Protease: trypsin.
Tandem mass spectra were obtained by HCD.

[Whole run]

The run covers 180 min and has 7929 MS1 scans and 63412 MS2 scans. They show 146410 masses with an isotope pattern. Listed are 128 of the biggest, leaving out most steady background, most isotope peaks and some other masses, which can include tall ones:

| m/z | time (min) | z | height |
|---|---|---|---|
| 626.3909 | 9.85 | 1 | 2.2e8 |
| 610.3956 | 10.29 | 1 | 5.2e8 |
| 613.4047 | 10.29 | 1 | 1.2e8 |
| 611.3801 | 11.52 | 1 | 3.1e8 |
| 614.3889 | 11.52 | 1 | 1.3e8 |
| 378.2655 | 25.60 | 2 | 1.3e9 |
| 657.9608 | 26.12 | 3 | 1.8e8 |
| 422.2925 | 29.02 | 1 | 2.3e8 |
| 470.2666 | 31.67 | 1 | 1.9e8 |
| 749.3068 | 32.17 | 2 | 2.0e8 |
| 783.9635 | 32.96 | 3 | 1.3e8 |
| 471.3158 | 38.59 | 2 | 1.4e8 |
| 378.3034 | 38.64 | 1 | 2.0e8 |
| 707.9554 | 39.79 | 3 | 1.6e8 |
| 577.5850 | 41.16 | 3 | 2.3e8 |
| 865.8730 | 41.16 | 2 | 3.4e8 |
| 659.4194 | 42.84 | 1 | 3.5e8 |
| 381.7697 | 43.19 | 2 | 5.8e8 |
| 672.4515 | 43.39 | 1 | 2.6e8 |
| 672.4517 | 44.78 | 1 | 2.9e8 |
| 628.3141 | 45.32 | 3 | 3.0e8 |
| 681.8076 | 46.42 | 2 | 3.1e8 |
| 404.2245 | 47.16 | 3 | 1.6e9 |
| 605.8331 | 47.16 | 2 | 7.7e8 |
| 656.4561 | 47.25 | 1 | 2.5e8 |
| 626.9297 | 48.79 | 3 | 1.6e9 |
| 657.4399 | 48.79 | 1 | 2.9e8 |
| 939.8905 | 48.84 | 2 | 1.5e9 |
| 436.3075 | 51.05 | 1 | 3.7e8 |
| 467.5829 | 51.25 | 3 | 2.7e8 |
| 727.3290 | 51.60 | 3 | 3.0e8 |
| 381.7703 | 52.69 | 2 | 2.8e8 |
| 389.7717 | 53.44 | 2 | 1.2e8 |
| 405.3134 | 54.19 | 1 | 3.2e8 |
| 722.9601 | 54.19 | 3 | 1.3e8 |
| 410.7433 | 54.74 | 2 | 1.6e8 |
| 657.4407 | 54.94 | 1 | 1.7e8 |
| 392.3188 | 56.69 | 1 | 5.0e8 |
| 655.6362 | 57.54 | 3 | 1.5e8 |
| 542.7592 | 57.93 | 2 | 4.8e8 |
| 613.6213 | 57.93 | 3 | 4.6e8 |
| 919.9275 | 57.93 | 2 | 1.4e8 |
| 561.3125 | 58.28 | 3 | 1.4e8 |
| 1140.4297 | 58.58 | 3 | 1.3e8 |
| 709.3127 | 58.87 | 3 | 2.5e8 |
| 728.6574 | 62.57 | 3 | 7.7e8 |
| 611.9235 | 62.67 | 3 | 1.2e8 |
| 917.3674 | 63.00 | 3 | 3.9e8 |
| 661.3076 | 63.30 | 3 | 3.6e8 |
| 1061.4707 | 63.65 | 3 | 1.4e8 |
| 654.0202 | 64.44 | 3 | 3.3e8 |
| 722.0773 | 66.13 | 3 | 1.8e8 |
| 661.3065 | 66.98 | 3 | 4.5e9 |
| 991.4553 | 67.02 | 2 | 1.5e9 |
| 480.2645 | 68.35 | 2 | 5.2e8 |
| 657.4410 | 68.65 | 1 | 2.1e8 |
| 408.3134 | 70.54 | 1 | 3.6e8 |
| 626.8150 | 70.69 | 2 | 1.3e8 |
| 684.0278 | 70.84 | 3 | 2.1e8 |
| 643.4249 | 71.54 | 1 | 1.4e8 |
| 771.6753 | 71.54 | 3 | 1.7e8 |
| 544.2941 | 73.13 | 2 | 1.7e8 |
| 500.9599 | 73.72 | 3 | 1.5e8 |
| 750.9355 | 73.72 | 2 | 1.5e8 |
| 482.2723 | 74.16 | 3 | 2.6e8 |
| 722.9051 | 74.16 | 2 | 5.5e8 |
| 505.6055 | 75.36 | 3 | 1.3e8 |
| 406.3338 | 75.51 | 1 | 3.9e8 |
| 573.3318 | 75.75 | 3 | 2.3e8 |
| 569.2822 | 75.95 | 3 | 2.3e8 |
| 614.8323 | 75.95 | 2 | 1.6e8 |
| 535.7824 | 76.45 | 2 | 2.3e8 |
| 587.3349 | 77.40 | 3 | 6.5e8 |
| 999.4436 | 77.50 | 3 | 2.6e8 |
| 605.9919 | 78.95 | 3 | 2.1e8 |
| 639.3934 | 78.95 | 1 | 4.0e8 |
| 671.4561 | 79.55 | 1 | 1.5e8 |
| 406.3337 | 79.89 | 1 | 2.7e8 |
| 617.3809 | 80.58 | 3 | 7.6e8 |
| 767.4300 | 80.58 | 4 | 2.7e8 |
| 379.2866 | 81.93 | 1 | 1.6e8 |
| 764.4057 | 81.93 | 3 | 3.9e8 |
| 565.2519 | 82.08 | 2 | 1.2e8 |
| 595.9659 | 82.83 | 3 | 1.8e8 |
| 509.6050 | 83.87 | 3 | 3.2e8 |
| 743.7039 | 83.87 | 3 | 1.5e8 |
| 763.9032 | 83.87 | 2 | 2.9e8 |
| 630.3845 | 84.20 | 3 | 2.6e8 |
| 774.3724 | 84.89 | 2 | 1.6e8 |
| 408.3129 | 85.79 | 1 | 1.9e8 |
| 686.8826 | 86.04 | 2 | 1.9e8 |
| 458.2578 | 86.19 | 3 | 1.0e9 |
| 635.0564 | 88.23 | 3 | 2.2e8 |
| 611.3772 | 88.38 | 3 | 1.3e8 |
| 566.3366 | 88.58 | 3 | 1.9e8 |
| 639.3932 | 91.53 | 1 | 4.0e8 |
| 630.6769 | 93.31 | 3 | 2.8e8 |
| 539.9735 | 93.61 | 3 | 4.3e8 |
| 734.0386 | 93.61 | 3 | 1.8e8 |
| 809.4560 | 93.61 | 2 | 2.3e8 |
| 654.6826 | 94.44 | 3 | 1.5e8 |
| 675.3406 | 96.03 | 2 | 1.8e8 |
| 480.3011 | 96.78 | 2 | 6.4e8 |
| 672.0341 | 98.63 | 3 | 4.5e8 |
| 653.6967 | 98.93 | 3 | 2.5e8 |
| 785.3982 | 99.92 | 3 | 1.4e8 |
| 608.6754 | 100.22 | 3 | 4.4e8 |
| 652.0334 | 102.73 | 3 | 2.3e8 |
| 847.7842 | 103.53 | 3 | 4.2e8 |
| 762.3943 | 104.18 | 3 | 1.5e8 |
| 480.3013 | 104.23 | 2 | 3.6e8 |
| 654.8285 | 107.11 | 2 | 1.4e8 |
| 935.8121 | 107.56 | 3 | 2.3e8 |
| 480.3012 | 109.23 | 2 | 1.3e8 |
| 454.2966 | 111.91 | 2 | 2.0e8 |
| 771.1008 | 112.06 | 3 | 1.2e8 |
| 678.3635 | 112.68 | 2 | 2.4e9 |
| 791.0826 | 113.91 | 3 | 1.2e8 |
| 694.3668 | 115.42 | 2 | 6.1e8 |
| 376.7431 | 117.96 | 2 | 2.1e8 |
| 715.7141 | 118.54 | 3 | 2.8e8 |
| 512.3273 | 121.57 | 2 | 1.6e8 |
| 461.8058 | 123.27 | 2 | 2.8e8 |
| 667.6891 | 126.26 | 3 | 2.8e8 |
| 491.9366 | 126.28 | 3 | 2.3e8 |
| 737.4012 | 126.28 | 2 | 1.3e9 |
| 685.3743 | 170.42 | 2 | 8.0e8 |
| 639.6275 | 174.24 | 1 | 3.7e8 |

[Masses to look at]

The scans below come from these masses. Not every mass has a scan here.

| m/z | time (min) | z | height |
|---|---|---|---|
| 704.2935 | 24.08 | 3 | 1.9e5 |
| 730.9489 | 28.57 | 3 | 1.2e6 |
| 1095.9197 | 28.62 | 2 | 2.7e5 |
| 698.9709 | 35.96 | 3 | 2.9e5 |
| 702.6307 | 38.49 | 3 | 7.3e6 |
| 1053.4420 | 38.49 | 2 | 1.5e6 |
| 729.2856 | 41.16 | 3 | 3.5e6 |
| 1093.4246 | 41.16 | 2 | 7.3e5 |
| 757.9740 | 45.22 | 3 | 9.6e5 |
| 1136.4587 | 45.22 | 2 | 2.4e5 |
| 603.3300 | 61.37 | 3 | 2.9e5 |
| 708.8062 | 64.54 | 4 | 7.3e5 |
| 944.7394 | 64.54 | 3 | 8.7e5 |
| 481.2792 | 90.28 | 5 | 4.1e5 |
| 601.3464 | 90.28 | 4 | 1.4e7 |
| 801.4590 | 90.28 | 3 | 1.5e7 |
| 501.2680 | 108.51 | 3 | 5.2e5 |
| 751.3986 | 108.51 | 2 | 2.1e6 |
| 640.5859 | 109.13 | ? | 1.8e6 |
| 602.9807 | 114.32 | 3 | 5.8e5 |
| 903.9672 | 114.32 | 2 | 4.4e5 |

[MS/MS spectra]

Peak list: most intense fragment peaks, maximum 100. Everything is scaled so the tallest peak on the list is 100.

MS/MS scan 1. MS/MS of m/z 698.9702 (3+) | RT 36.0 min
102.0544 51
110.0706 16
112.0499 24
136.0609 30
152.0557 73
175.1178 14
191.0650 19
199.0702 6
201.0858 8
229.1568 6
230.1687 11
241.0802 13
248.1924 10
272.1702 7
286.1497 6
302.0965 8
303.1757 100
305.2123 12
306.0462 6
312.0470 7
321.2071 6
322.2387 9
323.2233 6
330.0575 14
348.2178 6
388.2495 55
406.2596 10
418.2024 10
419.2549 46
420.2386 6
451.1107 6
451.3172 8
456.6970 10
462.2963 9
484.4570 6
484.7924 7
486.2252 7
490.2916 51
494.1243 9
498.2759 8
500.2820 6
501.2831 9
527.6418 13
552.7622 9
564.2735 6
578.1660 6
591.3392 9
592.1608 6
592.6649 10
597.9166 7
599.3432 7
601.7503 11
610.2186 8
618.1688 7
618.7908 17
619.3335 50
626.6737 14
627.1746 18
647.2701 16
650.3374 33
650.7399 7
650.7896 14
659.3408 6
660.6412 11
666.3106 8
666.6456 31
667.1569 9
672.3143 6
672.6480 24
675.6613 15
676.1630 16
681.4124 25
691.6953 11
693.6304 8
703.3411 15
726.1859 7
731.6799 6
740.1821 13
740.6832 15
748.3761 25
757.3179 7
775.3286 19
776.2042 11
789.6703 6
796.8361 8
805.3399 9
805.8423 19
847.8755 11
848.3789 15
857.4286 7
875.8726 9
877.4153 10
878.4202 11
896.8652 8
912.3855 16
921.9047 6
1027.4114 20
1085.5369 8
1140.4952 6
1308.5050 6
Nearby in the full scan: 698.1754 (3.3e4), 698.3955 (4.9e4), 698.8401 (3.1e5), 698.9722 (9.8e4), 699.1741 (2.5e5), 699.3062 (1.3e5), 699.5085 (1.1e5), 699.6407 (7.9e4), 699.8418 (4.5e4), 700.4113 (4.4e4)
Assignments:
175.1178 y_1
303.1757 y_2
418.2024 y_3
647.2701 y_5
775.3286 y_6
912.3855 y_7
456.6970 y_7²⁺
1027.4114 y_8
1140.4952 y_9
805.3399 y_13²⁺
486.2252 b_1
896.8652 b_12²⁺
286.1497 y_2-NH3
757.3179 y_6-H2O
599.3432 b_3-H3PO4
857.4286 b_5-H3PO4
1085.5369 b_7-H3PO4
847.8755 b_12-H3PO4²⁺
666.3106 prec-H3PO4³⁺
102.0544 E immonium
110.0706 H immonium
305.2123 whole tag
848.3789 b_12-H3PO4²⁺ isotope
Candidate peptides:
#1 (tmtpro)-T(ph)PNEEIDHQNDDQR	98%

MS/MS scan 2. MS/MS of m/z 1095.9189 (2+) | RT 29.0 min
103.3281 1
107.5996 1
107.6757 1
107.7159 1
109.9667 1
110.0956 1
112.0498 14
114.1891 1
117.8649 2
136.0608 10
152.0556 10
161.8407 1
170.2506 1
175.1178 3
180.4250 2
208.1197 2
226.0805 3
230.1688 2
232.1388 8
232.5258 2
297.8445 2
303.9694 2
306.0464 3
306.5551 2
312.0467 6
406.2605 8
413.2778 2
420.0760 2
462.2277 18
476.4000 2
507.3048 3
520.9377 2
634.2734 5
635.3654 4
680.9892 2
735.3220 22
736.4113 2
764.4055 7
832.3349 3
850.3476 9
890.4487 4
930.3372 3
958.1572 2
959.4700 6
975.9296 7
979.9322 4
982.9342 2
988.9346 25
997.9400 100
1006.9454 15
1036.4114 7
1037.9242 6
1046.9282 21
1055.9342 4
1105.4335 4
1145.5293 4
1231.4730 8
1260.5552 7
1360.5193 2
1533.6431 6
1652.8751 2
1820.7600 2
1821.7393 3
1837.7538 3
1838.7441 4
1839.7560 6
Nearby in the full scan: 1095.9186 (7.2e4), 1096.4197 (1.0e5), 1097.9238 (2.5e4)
Assignments:
175.1178 y_1
232.1388 y_2
462.2277 y_4
634.2734 y_6
735.3220 y_7
850.3476 y_8
1036.4114 y_10
406.2605 b_1
507.3048 b_2
635.3654 b_3
764.4055 b_4
832.3349 y_8-H2O
1105.4335 y_11-H3PO4
890.4487 b_6-H3PO4
736.4113 a_4
1046.9282 prec-H3PO4²⁺
Candidate peptides:
#1 (tmtpro)-TTQEGS(ph)S(ph)ADDTGDTEGR	98%

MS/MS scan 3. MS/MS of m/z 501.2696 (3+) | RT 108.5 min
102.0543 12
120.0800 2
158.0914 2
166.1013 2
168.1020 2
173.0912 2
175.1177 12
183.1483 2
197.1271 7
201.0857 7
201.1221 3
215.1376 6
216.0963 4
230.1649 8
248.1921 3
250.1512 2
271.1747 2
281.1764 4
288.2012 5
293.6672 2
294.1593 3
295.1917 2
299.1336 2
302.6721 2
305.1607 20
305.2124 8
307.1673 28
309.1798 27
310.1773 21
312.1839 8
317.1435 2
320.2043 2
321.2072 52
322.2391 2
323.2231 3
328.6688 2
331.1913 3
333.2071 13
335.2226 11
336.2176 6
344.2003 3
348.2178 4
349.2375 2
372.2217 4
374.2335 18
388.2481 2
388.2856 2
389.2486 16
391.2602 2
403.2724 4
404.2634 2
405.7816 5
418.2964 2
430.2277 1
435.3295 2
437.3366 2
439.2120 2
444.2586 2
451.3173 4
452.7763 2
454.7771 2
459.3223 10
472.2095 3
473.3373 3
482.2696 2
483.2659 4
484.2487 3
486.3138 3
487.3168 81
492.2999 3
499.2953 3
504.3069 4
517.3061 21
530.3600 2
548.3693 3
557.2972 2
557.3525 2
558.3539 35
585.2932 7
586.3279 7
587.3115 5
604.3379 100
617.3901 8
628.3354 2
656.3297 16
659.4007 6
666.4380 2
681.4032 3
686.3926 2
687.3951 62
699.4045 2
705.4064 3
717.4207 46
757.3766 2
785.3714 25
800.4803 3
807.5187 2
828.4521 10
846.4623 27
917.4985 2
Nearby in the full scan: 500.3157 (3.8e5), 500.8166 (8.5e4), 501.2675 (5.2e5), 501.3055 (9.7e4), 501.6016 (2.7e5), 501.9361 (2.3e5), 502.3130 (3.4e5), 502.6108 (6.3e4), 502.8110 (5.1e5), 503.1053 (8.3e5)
Assignments:
175.1177 y_1
288.2012 y_2
389.2486 y_3
517.3061 y_4
604.3379 y_5
302.6721 y_5²⁺
717.4207 y_6
846.4623 y_7
917.4985 y_8
344.2003 y_9³⁺
472.2095 b_1
585.2932 b_2
656.3297 b_3
785.3714 b_4
158.0914 y_1-NH3
271.1747 y_2-NH3
372.2217 y_3-NH3
499.2953 y_4-H2O
250.1512 y_4-H2O²⁺
586.3279 y_5-H2O
587.3115 y_5-NH3
293.6672 y_5-H2O²⁺
294.1593 y_5-NH3²⁺
699.4045 y_6-H2O
828.4521 y_7-H2O
487.3168 b_2-H3PO4
558.3539 b_3-H3PO4
687.3951 b_4-H3PO4
800.4803 b_5-H3PO4
557.2972 a_2
628.3354 a_3
757.3766 a_4
173.0912 int. AE-CO
197.1271 int. TL-H2O
201.0857 int. AE
201.1221 int. IS
215.1376 int. TL
216.0963 int. SQ
299.1336 int. SQT-H2O
317.1435 int. SQT
430.2277 int. ISQT
102.0543 E immonium
305.2124 whole tag
Candidate peptides:
#1 (tmtpro)-S(ph)IAEISQTLR	99%

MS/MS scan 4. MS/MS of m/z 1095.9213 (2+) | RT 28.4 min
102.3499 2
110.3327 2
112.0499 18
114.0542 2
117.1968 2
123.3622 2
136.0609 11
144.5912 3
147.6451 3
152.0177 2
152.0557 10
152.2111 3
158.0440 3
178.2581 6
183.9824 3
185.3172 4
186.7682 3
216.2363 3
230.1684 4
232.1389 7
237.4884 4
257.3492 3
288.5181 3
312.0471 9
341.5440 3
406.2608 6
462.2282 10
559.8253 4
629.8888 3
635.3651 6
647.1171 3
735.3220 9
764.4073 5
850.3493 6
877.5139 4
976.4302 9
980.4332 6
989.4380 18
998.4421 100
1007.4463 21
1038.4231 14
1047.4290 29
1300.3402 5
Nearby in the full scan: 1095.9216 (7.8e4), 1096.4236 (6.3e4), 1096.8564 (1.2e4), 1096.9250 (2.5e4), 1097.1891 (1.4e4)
The same precursor as scan 2. The peaks in common include scan 2's b_1, b_3, b_4, y_2, y_4, y_7 and y_8.
Assignments:
232.1389 y_2
462.2282 y_4
735.3220 y_7
850.3493 y_8
406.2608 b_1
635.3651 b_3
764.4073 b_4
Candidate peptides:
#1 (tmtpro)-TTQEGS(ph)S(ph)ADDTGDTEGR	85%
#2 other	15%

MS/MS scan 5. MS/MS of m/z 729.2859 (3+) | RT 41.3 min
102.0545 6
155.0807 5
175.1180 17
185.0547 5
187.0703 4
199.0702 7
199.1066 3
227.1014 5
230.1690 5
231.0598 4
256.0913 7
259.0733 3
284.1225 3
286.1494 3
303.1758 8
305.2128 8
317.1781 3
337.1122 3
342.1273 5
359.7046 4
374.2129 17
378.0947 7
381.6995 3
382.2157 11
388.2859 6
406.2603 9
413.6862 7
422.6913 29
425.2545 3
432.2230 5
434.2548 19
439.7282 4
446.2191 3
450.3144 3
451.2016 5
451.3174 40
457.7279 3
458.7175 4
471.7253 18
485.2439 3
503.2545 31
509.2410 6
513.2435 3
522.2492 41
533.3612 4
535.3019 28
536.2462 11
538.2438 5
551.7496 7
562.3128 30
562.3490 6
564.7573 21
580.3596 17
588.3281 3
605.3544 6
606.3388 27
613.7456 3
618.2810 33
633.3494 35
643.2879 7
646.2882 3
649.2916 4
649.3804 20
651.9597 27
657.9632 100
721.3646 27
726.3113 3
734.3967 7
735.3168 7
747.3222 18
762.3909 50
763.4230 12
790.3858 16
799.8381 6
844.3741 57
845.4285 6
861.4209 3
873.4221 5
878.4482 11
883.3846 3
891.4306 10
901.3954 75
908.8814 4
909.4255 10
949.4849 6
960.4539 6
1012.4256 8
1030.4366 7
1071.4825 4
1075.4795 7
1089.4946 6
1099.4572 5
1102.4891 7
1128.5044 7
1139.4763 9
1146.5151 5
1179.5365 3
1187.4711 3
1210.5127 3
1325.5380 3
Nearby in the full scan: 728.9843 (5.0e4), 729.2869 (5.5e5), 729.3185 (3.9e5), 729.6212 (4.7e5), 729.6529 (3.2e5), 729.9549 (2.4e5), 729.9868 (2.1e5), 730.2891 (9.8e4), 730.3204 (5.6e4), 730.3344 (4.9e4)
Assignments:
175.1180 y_1
303.1758 y_2
374.2129 y_3
503.2545 y_4
618.2810 y_5
747.3222 y_6
844.3741 y_7
422.6913 y_7²⁺
901.3954 y_8
451.2016 y_8²⁺
1030.4366 y_9
406.2603 b_1
535.3019 b_2
606.3388 b_3
721.3646 b_4
286.1494 y_2-NH3
485.2439 y_4-H2O
413.6862 y_7-H2O²⁺
883.3846 y_8-H2O
1012.4256 y_9-H2O
1099.4572 y_10-H3PO4
588.3281 b_3-H2O
790.3858 b_5-H3PO4
891.4306 b_6-H3PO4
1187.4711 b_8-H3PO4
284.1225 int. EGP
342.1273 int. PED
102.0545 E immonium
305.2128 whole tag
Candidate peptides:
#1 (tmtpro)-TEADS(ph)TS(ph)EGPEDEAQR	90%
#2 (tmtpro)-TEADST(ph)S(ph)EGPEDEAQR	10%
The site of the modification is ambiguous.

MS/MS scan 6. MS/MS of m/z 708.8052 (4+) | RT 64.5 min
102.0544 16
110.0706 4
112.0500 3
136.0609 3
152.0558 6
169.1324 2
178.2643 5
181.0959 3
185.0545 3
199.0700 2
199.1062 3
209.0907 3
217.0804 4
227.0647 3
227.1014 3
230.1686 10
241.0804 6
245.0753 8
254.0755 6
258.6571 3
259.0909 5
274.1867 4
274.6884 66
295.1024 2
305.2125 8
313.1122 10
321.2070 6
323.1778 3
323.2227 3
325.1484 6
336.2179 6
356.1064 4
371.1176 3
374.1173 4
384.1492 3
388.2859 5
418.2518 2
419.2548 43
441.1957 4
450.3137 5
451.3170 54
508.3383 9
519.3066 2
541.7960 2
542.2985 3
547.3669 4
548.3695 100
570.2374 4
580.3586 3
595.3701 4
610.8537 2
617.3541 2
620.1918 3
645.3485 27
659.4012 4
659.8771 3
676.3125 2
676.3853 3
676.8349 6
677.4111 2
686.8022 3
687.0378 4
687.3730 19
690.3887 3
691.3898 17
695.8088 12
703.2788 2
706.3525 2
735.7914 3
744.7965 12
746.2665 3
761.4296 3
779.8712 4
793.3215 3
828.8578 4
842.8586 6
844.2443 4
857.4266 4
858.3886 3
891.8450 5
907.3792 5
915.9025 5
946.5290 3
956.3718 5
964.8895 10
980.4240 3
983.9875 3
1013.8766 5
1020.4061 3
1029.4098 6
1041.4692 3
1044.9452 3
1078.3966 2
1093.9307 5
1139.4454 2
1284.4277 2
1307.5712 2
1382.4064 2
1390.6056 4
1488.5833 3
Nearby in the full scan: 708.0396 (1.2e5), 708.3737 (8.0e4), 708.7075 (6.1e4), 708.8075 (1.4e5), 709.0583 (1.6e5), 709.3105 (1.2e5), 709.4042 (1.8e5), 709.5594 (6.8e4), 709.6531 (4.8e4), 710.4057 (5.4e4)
Assignments:
451.3170 y_1
548.3695 y_2
274.6884 y_2²⁺
677.4111 y_3
419.2548 b_1
645.3485 b_3
857.4266 b_5
1139.4454 b_7
703.2788 b_9²⁺
891.8450 b_12²⁺
956.3718 b_13²⁺
1013.8766 b_14²⁺
1078.3966 b_15²⁺
659.4012 y_3-H2O
1041.4692 b_7-H3PO4
1307.5712 b_9-H3PO4
1488.5833 b_10-H3PO4
744.7965 b_10-H3PO4²⁺
793.3215 b_11-H3PO4²⁺
842.8586 b_12-H3PO4²⁺
907.3792 b_13-H3PO4²⁺
964.8895 b_14-H3PO4²⁺
1029.4098 b_15-H3PO4²⁺
1093.9307 b_16-H3PO4²⁺
617.3541 a_3
199.1062 int. PE-CO
209.0907 int. PE-H2O
217.0804 int. DE-CO
227.0647 int. DE-H2O
227.1014 int. PE
241.0804 int. EE-H2O
245.0753 int. DE
259.0909 int. EE
356.1064 int. EDE-H2O
374.1173 int. EDE
441.1957 int. PVED
570.2374 int. PVEDE
102.0544 E immonium
110.0706 H immonium
305.2125 whole tag
Candidate peptides:
#1 (tmtpro)-NPEPDS(ph)DEHT(ph)PVEDEEPK(tmtpro)	98%

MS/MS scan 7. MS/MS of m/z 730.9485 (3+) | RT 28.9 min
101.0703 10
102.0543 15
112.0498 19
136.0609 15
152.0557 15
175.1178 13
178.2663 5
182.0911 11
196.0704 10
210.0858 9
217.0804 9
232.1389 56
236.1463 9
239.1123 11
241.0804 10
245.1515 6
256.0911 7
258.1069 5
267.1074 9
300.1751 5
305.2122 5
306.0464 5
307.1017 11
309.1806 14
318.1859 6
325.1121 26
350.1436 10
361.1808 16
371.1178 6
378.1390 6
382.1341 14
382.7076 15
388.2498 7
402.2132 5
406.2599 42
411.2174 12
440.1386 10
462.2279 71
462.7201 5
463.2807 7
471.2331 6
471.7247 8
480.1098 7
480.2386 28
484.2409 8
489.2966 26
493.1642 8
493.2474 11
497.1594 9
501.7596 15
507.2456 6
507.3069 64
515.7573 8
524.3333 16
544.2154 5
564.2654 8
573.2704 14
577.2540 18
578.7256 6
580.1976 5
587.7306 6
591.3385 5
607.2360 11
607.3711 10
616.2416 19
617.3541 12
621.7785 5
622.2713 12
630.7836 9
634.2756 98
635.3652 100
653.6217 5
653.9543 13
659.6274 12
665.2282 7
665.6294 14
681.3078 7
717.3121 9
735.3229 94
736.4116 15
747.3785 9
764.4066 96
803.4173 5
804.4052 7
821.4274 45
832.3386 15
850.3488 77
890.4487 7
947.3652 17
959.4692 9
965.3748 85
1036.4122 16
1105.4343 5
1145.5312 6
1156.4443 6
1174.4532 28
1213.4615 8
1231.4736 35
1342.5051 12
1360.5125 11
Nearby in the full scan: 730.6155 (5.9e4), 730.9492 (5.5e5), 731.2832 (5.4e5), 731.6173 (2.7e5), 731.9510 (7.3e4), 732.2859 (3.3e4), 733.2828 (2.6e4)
Same neutral mass as scan 2, in a different charge state and at about the same time. Recurring here: that scan's b_4, y_1, y_2, y_4, y_6, y_7, y_8 and y_10.
Assignments:
175.1178 y_1
232.1389 y_2
361.1808 y_3
462.2279 y_4
577.2540 y_5
634.2756 y_6
735.3229 y_7
850.3488 y_8
965.3748 y_9
1036.4122 y_10
406.2599 b_1
507.3069 b_2
635.3652 b_3
764.4066 b_4
821.4274 b_5
717.3121 y_7-H2O
832.3386 y_8-H2O
947.3652 y_9-H2O
1105.4343 y_11-H3PO4
665.2282 y_13-H3PO4²⁺
489.2966 b_2-H2O
617.3541 b_3-H2O
747.3785 b_4-NH3
803.4173 b_5-H2O
804.4052 b_5-NH3
890.4487 b_6-H3PO4
607.3711 a_3
736.4116 a_4
217.0804 int. DT
258.1069 int. QE
101.0703 Q immonium
102.0543 E immonium
305.2122 whole tag
Candidate peptides:
#1 (tmtpro)-TTQEGS(ph)S(ph)ADDTGDTEGR	99%

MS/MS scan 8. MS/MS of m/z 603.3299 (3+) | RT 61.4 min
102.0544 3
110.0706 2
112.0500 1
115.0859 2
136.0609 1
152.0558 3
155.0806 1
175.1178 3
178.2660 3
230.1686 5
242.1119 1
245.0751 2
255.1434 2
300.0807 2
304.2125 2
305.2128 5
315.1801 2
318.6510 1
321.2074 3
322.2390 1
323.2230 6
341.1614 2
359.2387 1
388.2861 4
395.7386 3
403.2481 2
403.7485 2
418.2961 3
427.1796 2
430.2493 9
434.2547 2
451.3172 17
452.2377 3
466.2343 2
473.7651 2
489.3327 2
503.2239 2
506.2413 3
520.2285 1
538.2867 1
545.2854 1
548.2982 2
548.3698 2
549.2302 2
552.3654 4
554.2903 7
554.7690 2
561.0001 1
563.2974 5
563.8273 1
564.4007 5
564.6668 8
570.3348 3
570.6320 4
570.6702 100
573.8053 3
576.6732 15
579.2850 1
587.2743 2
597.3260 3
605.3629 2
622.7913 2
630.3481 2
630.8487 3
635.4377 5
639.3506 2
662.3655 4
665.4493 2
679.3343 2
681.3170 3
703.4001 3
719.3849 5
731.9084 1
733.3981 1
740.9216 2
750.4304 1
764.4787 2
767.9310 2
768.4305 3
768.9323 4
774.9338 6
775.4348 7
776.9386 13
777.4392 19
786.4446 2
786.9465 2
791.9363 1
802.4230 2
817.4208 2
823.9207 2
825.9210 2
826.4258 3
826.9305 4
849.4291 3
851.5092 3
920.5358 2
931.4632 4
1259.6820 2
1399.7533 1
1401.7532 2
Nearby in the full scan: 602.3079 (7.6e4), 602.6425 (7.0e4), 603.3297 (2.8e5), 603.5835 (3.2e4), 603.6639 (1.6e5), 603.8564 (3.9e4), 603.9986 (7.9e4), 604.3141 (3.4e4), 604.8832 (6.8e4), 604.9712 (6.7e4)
Assignments:
451.3172 y_1
564.4007 y_2
635.4377 y_3
764.4787 y_4
851.5092 y_5
395.7386 b_4²⁺
587.2743 b_7²⁺
622.7913 b_8²⁺
679.3343 b_9²⁺
920.5358 y_6-H3PO4
430.2493 b_5-H3PO4²⁺
473.7651 b_6-H3PO4²⁺
538.2867 b_7-H3PO4²⁺
573.8053 b_8-H3PO4²⁺
1259.6820 b_9-H3PO4
630.3481 b_9-H3PO4²⁺
570.6702 prec-H3PO4³⁺
597.3260 prec-H2O³⁺
102.0544 E immonium
305.2128 whole tag
630.8487 b_9-H3PO4²⁺ isotope
Candidate peptides:
#1 (tmtpro)-VRTES(ph)SEALK(tmtpro)	98%

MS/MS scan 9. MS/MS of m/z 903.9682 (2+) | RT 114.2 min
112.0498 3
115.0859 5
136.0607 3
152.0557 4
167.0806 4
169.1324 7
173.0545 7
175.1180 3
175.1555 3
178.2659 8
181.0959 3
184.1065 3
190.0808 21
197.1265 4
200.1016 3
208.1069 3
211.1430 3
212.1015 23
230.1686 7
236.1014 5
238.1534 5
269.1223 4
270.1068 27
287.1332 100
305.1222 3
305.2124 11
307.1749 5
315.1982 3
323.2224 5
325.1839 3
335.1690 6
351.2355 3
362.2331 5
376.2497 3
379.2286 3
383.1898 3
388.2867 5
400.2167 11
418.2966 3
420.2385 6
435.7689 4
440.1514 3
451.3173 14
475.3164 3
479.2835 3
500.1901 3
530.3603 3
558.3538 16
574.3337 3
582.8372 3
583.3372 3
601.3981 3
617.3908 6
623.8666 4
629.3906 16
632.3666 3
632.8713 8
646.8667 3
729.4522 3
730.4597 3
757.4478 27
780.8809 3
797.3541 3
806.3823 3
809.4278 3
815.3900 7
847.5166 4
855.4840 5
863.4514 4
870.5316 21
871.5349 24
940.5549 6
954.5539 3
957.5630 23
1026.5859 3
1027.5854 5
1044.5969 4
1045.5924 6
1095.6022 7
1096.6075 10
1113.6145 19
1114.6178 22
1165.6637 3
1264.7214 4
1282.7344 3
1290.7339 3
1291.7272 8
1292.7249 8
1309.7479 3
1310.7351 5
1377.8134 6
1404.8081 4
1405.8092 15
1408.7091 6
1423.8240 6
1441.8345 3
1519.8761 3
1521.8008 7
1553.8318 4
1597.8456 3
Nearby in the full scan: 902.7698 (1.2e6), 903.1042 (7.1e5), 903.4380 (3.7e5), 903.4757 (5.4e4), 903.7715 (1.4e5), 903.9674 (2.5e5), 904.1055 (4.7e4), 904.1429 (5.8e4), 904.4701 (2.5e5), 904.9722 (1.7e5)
Assignments:
190.0808 y_2
287.1332 y_3
400.2167 y_4
362.2331 b_1
558.3538 b_3
629.3906 b_4
757.4478 b_5
870.5316 b_6
957.5630 b_7
1044.5969 b_8
173.0545 y_2-NH3
269.1223 y_3-H2O
270.1068 y_3-NH3
383.1898 y_4-NH3
1026.5859 b_8-H2O
1113.6145 b_9-H3PO4
1519.8761 b_13-H3PO4
530.3603 a_3
601.3981 a_4
729.4522 a_5
169.1324 int. PV-CO
184.1065 int. PN-CO
197.1265 int. PV
200.1016 int. AQ
211.1430 int. LP
212.1015 int. PN
325.1839 int. LPN
305.2124 whole tag
1114.6178 b_9-H3PO4 isotope
Candidate peptides:
#1 (tmtpro)-GPVAQLSSS(ph)PVLPNG	98%

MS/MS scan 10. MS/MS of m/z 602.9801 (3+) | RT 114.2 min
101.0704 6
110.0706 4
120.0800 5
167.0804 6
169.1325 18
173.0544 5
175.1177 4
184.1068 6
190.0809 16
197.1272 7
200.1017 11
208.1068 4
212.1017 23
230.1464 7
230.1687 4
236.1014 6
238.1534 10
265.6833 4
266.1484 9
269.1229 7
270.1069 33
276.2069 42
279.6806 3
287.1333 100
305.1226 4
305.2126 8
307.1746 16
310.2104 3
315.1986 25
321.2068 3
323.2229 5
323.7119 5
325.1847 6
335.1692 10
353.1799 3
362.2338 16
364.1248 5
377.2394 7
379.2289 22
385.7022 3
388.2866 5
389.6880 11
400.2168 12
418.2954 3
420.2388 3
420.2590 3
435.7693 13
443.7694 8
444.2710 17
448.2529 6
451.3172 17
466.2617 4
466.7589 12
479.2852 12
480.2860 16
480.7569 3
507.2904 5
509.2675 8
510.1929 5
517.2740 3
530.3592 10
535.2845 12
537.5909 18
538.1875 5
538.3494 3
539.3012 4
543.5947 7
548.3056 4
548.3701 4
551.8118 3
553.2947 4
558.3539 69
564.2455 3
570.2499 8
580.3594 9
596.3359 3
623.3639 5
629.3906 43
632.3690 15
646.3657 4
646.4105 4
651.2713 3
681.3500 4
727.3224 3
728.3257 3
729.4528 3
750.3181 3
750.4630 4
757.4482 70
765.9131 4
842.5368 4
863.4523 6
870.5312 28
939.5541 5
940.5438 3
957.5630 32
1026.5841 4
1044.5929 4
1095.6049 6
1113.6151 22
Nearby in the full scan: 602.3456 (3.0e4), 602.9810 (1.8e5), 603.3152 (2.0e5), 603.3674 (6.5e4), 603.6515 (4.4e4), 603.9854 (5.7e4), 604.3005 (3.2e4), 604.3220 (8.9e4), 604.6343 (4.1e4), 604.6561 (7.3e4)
Same neutral mass as scan 9, in a different charge state and at about the same time. The peaks in common include that scan's b_4, b_5, b_6, b_7, b_8, y_2, y_3 and y_4.
Assignments:
190.0809 y_2
287.1333 y_3
400.2168 y_4
596.3359 y_6
362.2338 b_1
558.3539 b_3
629.3906 b_4
757.4482 b_5
870.5312 b_6
957.5630 b_7
1044.5929 b_8
173.0544 y_2-NH3
269.1229 y_3-H2O
270.1069 y_3-NH3
939.5541 b_7-H2O
940.5438 b_7-NH3
1026.5841 b_8-H2O
1113.6151 b_9-H3PO4
530.3592 a_3
729.4528 a_5
842.5368 a_6
169.1325 int. PV-CO
184.1068 int. PN-CO
197.1272 int. PV
200.1017 int. AQ
212.1017 int. PN
310.2104 int. PVL
325.1847 int. LPN
364.1248 int. S(ph)PV
101.0704 Q immonium
305.2126 whole tag
Candidate peptides:
#1 (tmtpro)-GPVAQLSSS(ph)PVLPNG	98%

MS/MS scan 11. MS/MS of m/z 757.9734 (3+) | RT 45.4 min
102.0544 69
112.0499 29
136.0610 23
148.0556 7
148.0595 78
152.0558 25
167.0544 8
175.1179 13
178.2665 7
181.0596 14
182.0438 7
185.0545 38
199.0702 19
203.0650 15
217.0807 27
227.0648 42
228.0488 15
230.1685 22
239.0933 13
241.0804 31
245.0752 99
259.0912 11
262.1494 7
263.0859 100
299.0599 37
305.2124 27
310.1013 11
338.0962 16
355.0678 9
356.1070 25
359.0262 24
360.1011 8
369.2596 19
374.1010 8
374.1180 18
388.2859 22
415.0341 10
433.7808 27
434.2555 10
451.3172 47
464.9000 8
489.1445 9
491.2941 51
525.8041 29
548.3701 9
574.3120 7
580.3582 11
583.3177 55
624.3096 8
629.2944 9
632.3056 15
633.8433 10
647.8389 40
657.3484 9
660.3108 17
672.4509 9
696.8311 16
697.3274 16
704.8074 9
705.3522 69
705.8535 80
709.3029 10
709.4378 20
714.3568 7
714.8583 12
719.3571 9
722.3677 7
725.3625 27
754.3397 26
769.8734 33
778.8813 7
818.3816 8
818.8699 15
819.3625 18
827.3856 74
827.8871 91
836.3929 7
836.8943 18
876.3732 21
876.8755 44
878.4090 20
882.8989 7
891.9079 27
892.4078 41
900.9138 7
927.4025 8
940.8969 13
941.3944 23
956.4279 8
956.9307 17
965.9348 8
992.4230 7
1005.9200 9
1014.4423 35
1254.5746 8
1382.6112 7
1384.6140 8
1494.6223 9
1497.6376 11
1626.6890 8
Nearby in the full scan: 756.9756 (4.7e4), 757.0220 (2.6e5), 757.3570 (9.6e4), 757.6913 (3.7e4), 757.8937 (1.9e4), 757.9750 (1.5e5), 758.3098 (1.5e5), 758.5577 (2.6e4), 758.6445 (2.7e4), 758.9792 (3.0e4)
Assignments:
148.0595 y_1
263.0859 y_2
369.2596 b_1²⁺
433.7808 b_2²⁺
491.2941 b_3²⁺
632.3056 b_5²⁺
696.8311 b_6²⁺
754.3397 b_7²⁺
876.3732 b_9²⁺
940.8969 b_10²⁺
245.0752 y_2-H2O
374.1180 y_3-H2O
525.8041 b_4-H3PO4²⁺
583.3177 b_5-H3PO4²⁺
647.8389 b_6-H3PO4²⁺
705.3522 b_7-H3PO4²⁺
769.8734 b_8-H3PO4²⁺
827.3856 b_9-H3PO4²⁺
891.9079 b_10-H3PO4²⁺
956.4279 b_11-H3PO4²⁺
360.1011 int. DED
489.1445 int. DEDE
102.0544 E immonium
305.2124 whole tag
697.3274 b_6²⁺ isotope
705.8535 b_7-H3PO4²⁺ isotope
827.8871 b_9-H3PO4²⁺ isotope
876.8755 b_9²⁺ isotope
892.4078 b_10-H3PO4²⁺ isotope
941.3944 b_10²⁺ isotope
956.9307 b_11-H3PO4²⁺ isotope
Candidate peptides:
#1 (tmtpro)-K(tmtpro)EDS(ph)DEDEDEEDE	99%

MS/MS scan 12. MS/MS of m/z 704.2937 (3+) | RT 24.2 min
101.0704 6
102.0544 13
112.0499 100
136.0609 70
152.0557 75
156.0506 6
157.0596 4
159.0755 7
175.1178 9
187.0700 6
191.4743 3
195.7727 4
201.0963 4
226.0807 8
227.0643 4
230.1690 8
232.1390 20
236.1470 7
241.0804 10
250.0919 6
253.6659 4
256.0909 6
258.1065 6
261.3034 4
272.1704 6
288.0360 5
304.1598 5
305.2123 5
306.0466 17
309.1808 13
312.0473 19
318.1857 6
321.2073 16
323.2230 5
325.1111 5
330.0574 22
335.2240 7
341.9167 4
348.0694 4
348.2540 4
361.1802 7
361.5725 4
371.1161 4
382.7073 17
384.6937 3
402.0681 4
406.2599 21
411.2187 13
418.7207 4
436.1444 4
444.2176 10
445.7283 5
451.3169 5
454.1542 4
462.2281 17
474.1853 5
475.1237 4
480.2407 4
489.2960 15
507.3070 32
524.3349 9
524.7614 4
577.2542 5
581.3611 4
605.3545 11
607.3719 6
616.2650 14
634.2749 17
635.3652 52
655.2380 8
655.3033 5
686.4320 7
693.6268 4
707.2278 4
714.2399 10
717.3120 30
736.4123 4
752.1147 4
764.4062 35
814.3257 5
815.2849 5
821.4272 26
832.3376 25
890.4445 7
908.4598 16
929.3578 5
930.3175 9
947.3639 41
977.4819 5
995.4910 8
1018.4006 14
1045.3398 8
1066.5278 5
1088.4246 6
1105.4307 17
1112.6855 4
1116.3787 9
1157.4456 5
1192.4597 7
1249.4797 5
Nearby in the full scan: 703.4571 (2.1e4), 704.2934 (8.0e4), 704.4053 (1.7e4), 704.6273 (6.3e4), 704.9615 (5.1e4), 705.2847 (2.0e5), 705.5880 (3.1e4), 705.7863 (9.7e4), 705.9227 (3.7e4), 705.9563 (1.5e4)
Compared with scan 2, the neutral mass is about 79.96 Da lighter. The peaks in common include scan 2's b_1, b_2, b_3, b_4, y_1, y_2, y_4 and y_6.
Assignments:
175.1178 y_1
232.1390 y_2
361.1802 y_3
462.2281 y_4
577.2542 y_5
634.2749 y_6
815.2849 y_7
930.3175 y_8
1045.3398 y_9
1116.3787 y_10
406.2599 b_1
507.3070 b_2
635.3652 b_3
764.4062 b_4
821.4272 b_5
908.4598 b_6
995.4910 b_7
1066.5278 b_8
444.2176 y_4-H2O
616.2650 y_6-H2O
717.3120 y_7-H3PO4
832.3376 y_8-H3PO4
947.3639 y_9-H3PO4
474.1853 y_9-H3PO4²⁺
1018.4006 y_10-H3PO4
1105.4307 y_11-H3PO4
1192.4597 y_12-H3PO4
1249.4797 y_13-H3PO4
489.2960 b_2-H2O
890.4445 b_6-H2O
977.4819 b_7-H2O
607.3719 a_3
736.4123 a_4
159.0755 int. SA
187.0700 int. EG
258.1065 int. QE
101.0704 Q immonium
102.0544 E immonium
305.2123 whole tag
Candidate peptides:
#1 (tmtpro)-TTQEGSSADDT(ph)GDTEGR	95%

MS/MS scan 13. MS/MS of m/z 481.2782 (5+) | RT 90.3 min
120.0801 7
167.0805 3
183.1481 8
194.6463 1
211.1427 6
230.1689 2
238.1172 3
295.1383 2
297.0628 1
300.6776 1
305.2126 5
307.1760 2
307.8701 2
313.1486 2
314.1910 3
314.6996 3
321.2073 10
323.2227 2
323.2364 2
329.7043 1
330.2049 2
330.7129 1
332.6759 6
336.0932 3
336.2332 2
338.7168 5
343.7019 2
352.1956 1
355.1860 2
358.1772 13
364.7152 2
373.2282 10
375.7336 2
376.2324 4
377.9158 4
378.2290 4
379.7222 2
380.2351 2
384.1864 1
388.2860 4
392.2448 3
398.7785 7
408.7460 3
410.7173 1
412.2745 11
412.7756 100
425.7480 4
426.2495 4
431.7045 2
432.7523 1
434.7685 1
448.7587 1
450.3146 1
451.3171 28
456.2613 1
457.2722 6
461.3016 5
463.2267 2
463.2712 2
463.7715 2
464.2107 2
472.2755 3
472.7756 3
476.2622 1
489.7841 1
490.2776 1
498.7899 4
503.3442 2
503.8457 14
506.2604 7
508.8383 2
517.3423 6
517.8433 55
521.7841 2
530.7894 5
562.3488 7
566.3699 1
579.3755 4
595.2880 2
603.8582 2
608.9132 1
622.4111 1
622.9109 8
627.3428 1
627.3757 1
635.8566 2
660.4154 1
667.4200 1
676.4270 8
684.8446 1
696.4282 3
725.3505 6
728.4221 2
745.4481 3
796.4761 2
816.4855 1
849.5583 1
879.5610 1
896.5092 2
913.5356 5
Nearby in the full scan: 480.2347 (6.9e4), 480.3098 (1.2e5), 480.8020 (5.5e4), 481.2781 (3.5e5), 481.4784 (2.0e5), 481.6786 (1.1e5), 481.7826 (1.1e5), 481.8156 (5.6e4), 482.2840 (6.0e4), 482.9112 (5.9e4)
Assignments:
451.3171 y_1
579.3755 y_2
676.4270 y_3
338.7168 y_3²⁺
506.2604 y_6²⁺
684.8446 y_9²⁺
392.2448 b_1
412.7756 b_2²⁺
461.3016 b_3²⁺
517.8433 b_4²⁺
566.3699 b_5²⁺
622.9109 b_6²⁺
696.4282 b_7²⁺
562.3488 y_2-NH3
330.2049 y_3-NH3²⁺
745.4481 y_4-H3PO4
373.2282 y_4-H3PO4²⁺
816.4855 y_5-H3PO4
408.7460 y_5-H3PO4²⁺
913.5356 y_6-H3PO4
457.2722 y_6-H3PO4²⁺
530.7894 y_7-H3PO4²⁺
635.8566 y_9-H3PO4²⁺
508.8383 b_4-H2O²⁺
183.1481 int. PI-CO
211.1427 int. PI
336.0932 int. PAS(ph)
358.1772 int. PIM(ox)
305.2126 whole tag
Candidate peptides:
#1 (tmtpro)-SK(tmtpro)PIPIM(ox)PAS(ph)PQK(tmtpro)	99%

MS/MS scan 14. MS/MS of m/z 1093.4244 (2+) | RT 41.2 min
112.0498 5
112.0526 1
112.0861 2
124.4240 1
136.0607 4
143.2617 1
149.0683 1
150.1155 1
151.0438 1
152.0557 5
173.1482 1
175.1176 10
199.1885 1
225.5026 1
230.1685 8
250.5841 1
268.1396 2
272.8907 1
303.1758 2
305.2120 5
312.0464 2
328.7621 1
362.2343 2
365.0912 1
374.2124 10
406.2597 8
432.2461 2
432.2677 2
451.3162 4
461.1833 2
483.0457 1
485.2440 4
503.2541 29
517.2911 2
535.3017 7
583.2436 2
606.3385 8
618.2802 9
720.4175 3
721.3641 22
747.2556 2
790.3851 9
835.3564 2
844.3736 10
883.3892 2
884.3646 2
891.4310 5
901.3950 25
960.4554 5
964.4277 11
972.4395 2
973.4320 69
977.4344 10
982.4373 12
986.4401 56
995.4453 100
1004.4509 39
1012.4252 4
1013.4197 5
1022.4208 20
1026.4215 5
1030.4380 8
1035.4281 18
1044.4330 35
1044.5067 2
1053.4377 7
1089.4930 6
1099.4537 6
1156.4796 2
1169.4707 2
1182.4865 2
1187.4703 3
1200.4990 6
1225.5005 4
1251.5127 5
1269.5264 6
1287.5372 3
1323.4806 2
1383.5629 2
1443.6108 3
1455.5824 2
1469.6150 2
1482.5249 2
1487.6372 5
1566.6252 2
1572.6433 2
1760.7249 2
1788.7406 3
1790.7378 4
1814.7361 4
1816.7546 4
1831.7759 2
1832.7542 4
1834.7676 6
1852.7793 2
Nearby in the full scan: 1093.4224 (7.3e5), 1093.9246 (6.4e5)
Same neutral mass as scan 5, in a different charge state and at about the same time. The peaks in common include that scan's y_1, y_2, y_3, y_4, y_5, y_7, y_8 and y_9.
Assignments:
175.1176 y_1
303.1758 y_2
374.2124 y_3
503.2541 y_4
618.2802 y_5
844.3736 y_7
901.3950 y_8
1030.4380 y_9
406.2597 b_1
535.3017 b_2
606.3385 b_3
721.3641 b_4
485.2440 y_4-H2O
883.3892 y_8-H2O
884.3646 y_8-NH3
1012.4252 y_9-H2O
1013.4197 y_9-NH3
1099.4537 y_10-H3PO4
1200.4990 y_11-H3PO4
1482.5249 y_13-H3PO4
517.2911 b_2-H2O
790.3851 b_5-H3PO4
891.4310 b_6-H3PO4
1187.4703 b_8-H3PO4
1044.4330 prec-H3PO4²⁺
112.0861 R-NH3 immonium
305.2120 whole tag
Candidate peptides:
#1 (tmtpro)-TEADS(ph)TS(ph)EGPEDEAQR	98%

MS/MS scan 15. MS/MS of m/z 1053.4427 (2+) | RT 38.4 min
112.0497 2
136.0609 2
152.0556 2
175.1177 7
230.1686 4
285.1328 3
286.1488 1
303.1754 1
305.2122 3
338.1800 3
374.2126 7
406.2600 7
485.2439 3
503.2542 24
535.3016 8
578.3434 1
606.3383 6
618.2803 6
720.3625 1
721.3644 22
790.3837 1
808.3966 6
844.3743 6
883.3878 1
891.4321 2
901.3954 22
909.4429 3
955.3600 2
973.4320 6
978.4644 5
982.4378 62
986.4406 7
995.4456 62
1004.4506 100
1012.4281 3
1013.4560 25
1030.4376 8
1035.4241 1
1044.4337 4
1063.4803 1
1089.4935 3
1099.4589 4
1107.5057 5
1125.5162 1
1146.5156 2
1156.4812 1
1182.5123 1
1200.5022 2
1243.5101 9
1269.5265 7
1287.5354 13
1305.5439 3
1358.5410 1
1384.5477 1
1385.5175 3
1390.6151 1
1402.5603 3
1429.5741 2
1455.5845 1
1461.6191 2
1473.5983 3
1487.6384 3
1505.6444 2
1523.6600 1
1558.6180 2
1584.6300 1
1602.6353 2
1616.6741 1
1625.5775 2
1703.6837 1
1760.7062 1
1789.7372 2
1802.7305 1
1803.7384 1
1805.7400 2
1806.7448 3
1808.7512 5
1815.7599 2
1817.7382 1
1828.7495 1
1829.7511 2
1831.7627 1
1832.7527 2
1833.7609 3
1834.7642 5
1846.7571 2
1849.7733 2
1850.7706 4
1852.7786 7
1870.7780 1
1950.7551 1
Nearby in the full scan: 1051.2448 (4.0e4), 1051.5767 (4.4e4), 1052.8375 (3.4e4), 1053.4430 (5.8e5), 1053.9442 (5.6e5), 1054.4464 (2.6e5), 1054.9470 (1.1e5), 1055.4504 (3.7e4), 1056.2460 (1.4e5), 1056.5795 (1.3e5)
Relative to scan 14, the neutral mass is about 79.96 Da lighter. The peaks in common include scan 14's y_1, y_2, y_3, y_4, y_5, y_7, y_8 and y_9.
Assignments:
175.1177 y_1
303.1754 y_2
374.2126 y_3
503.2542 y_4
618.2803 y_5
844.3743 y_7
901.3954 y_8
1030.4376 y_9
1385.5175 y_12
406.2600 b_1
535.3016 b_2
606.3383 b_3
721.3644 b_4
808.3966 b_5
909.4429 b_6
286.1488 y_2-NH3
485.2439 y_4-H2O
883.3878 y_8-H2O
1012.4281 y_9-H2O
1099.4589 y_10-H3PO4
1200.5022 y_11-H3PO4
1287.5354 y_12-H3PO4
1402.5603 y_13-H3PO4
1473.5983 y_14-H3PO4
1602.6353 y_15-H3PO4
790.3837 b_5-H2O
891.4321 b_6-H2O
978.4644 b_7-H3PO4
1107.5057 b_8-H3PO4
1390.6151 b_11-H3PO4
1505.6444 b_12-H3PO4
578.3434 a_3
1004.4506 prec-H3PO4²⁺
1044.4337 prec-H2O²⁺
305.2122 whole tag
Candidate peptides:
#1 (tmtpro)-TEADSTS(ph)EGPEDEAQR	99%

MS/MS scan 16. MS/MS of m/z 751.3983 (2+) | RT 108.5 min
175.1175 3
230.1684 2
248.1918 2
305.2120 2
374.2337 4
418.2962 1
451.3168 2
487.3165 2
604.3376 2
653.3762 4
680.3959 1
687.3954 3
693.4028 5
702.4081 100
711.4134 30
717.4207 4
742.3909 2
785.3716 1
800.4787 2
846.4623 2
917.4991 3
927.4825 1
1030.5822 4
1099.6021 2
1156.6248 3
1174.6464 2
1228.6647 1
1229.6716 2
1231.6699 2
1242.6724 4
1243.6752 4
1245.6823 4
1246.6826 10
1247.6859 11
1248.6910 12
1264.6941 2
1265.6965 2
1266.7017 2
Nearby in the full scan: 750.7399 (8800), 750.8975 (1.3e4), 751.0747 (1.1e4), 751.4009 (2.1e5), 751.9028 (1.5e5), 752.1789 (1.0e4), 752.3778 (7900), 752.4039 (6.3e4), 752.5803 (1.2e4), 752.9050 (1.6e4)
Same neutral mass as scan 3, at another charge and at about the same time. The peaks in common include scan 3's b_4, y_1, y_5, y_6, y_7 and y_8.
Assignments:
175.1175 y_1
604.3376 y_5
717.4207 y_6
846.4623 y_7
917.4991 y_8
1030.5822 y_9
785.3716 b_4
487.3165 b_2-H3PO4
687.3954 b_4-H3PO4
800.4787 b_5-H3PO4
702.4081 prec-H3PO4²⁺
742.3909 prec-H2O²⁺
305.2120 whole tag
Candidate peptides:
#1 (tmtpro)-S(ph)IAEISQTLR	95%

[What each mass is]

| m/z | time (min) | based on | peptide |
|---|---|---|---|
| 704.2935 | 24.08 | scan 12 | (tmtpro)-TTQEGSSADDT(ph)GDTEGR |
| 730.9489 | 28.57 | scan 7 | (tmtpro)-TTQEGS(ph)S(ph)ADDTGDTEGR |
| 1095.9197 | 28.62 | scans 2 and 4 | (tmtpro)-TTQEGS(ph)S(ph)ADDTGDTEGR |
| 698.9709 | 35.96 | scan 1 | (tmtpro)-T(ph)PNEEIDHQNDDQR |
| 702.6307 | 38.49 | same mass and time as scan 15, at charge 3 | (tmtpro)-TEADSTS(ph)EGPEDEAQR |
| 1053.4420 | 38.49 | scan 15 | (tmtpro)-TEADSTS(ph)EGPEDEAQR |
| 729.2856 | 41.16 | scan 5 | (tmtpro)-TEADS(ph)TS(ph)EGPEDEAQR (site uncertain) |
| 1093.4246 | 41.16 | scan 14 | (tmtpro)-TEADS(ph)TS(ph)EGPEDEAQR |
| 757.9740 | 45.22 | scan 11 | (tmtpro)-K(tmtpro)EDS(ph)DEDEDEEDE |
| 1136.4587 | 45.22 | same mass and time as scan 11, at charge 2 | (tmtpro)-K(tmtpro)EDS(ph)DEDEDEEDE |
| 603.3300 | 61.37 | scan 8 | (tmtpro)-VRTES(ph)SEALK(tmtpro) |
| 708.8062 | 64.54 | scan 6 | (tmtpro)-NPEPDS(ph)DEHT(ph)PVEDEEPK(tmtpro) |
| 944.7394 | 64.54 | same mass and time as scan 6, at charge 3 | (tmtpro)-NPEPDS(ph)DEHT(ph)PVEDEEPK(tmtpro) |
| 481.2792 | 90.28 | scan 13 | (tmtpro)-SK(tmtpro)PIPIM(ox)PAS(ph)PQK(tmtpro) |
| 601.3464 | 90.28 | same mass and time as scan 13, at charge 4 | (tmtpro)-SK(tmtpro)PIPIM(ox)PAS(ph)PQK(tmtpro) |
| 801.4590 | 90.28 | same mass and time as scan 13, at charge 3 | (tmtpro)-SK(tmtpro)PIPIM(ox)PAS(ph)PQK(tmtpro) |
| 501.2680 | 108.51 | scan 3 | (tmtpro)-S(ph)IAEISQTLR |
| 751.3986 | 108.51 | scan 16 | (tmtpro)-S(ph)IAEISQTLR |
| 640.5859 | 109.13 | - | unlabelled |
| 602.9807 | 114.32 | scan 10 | (tmtpro)-GPVAQLSSS(ph)PVLPNG |
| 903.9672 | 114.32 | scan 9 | (tmtpro)-GPVAQLSSS(ph)PVLPNG |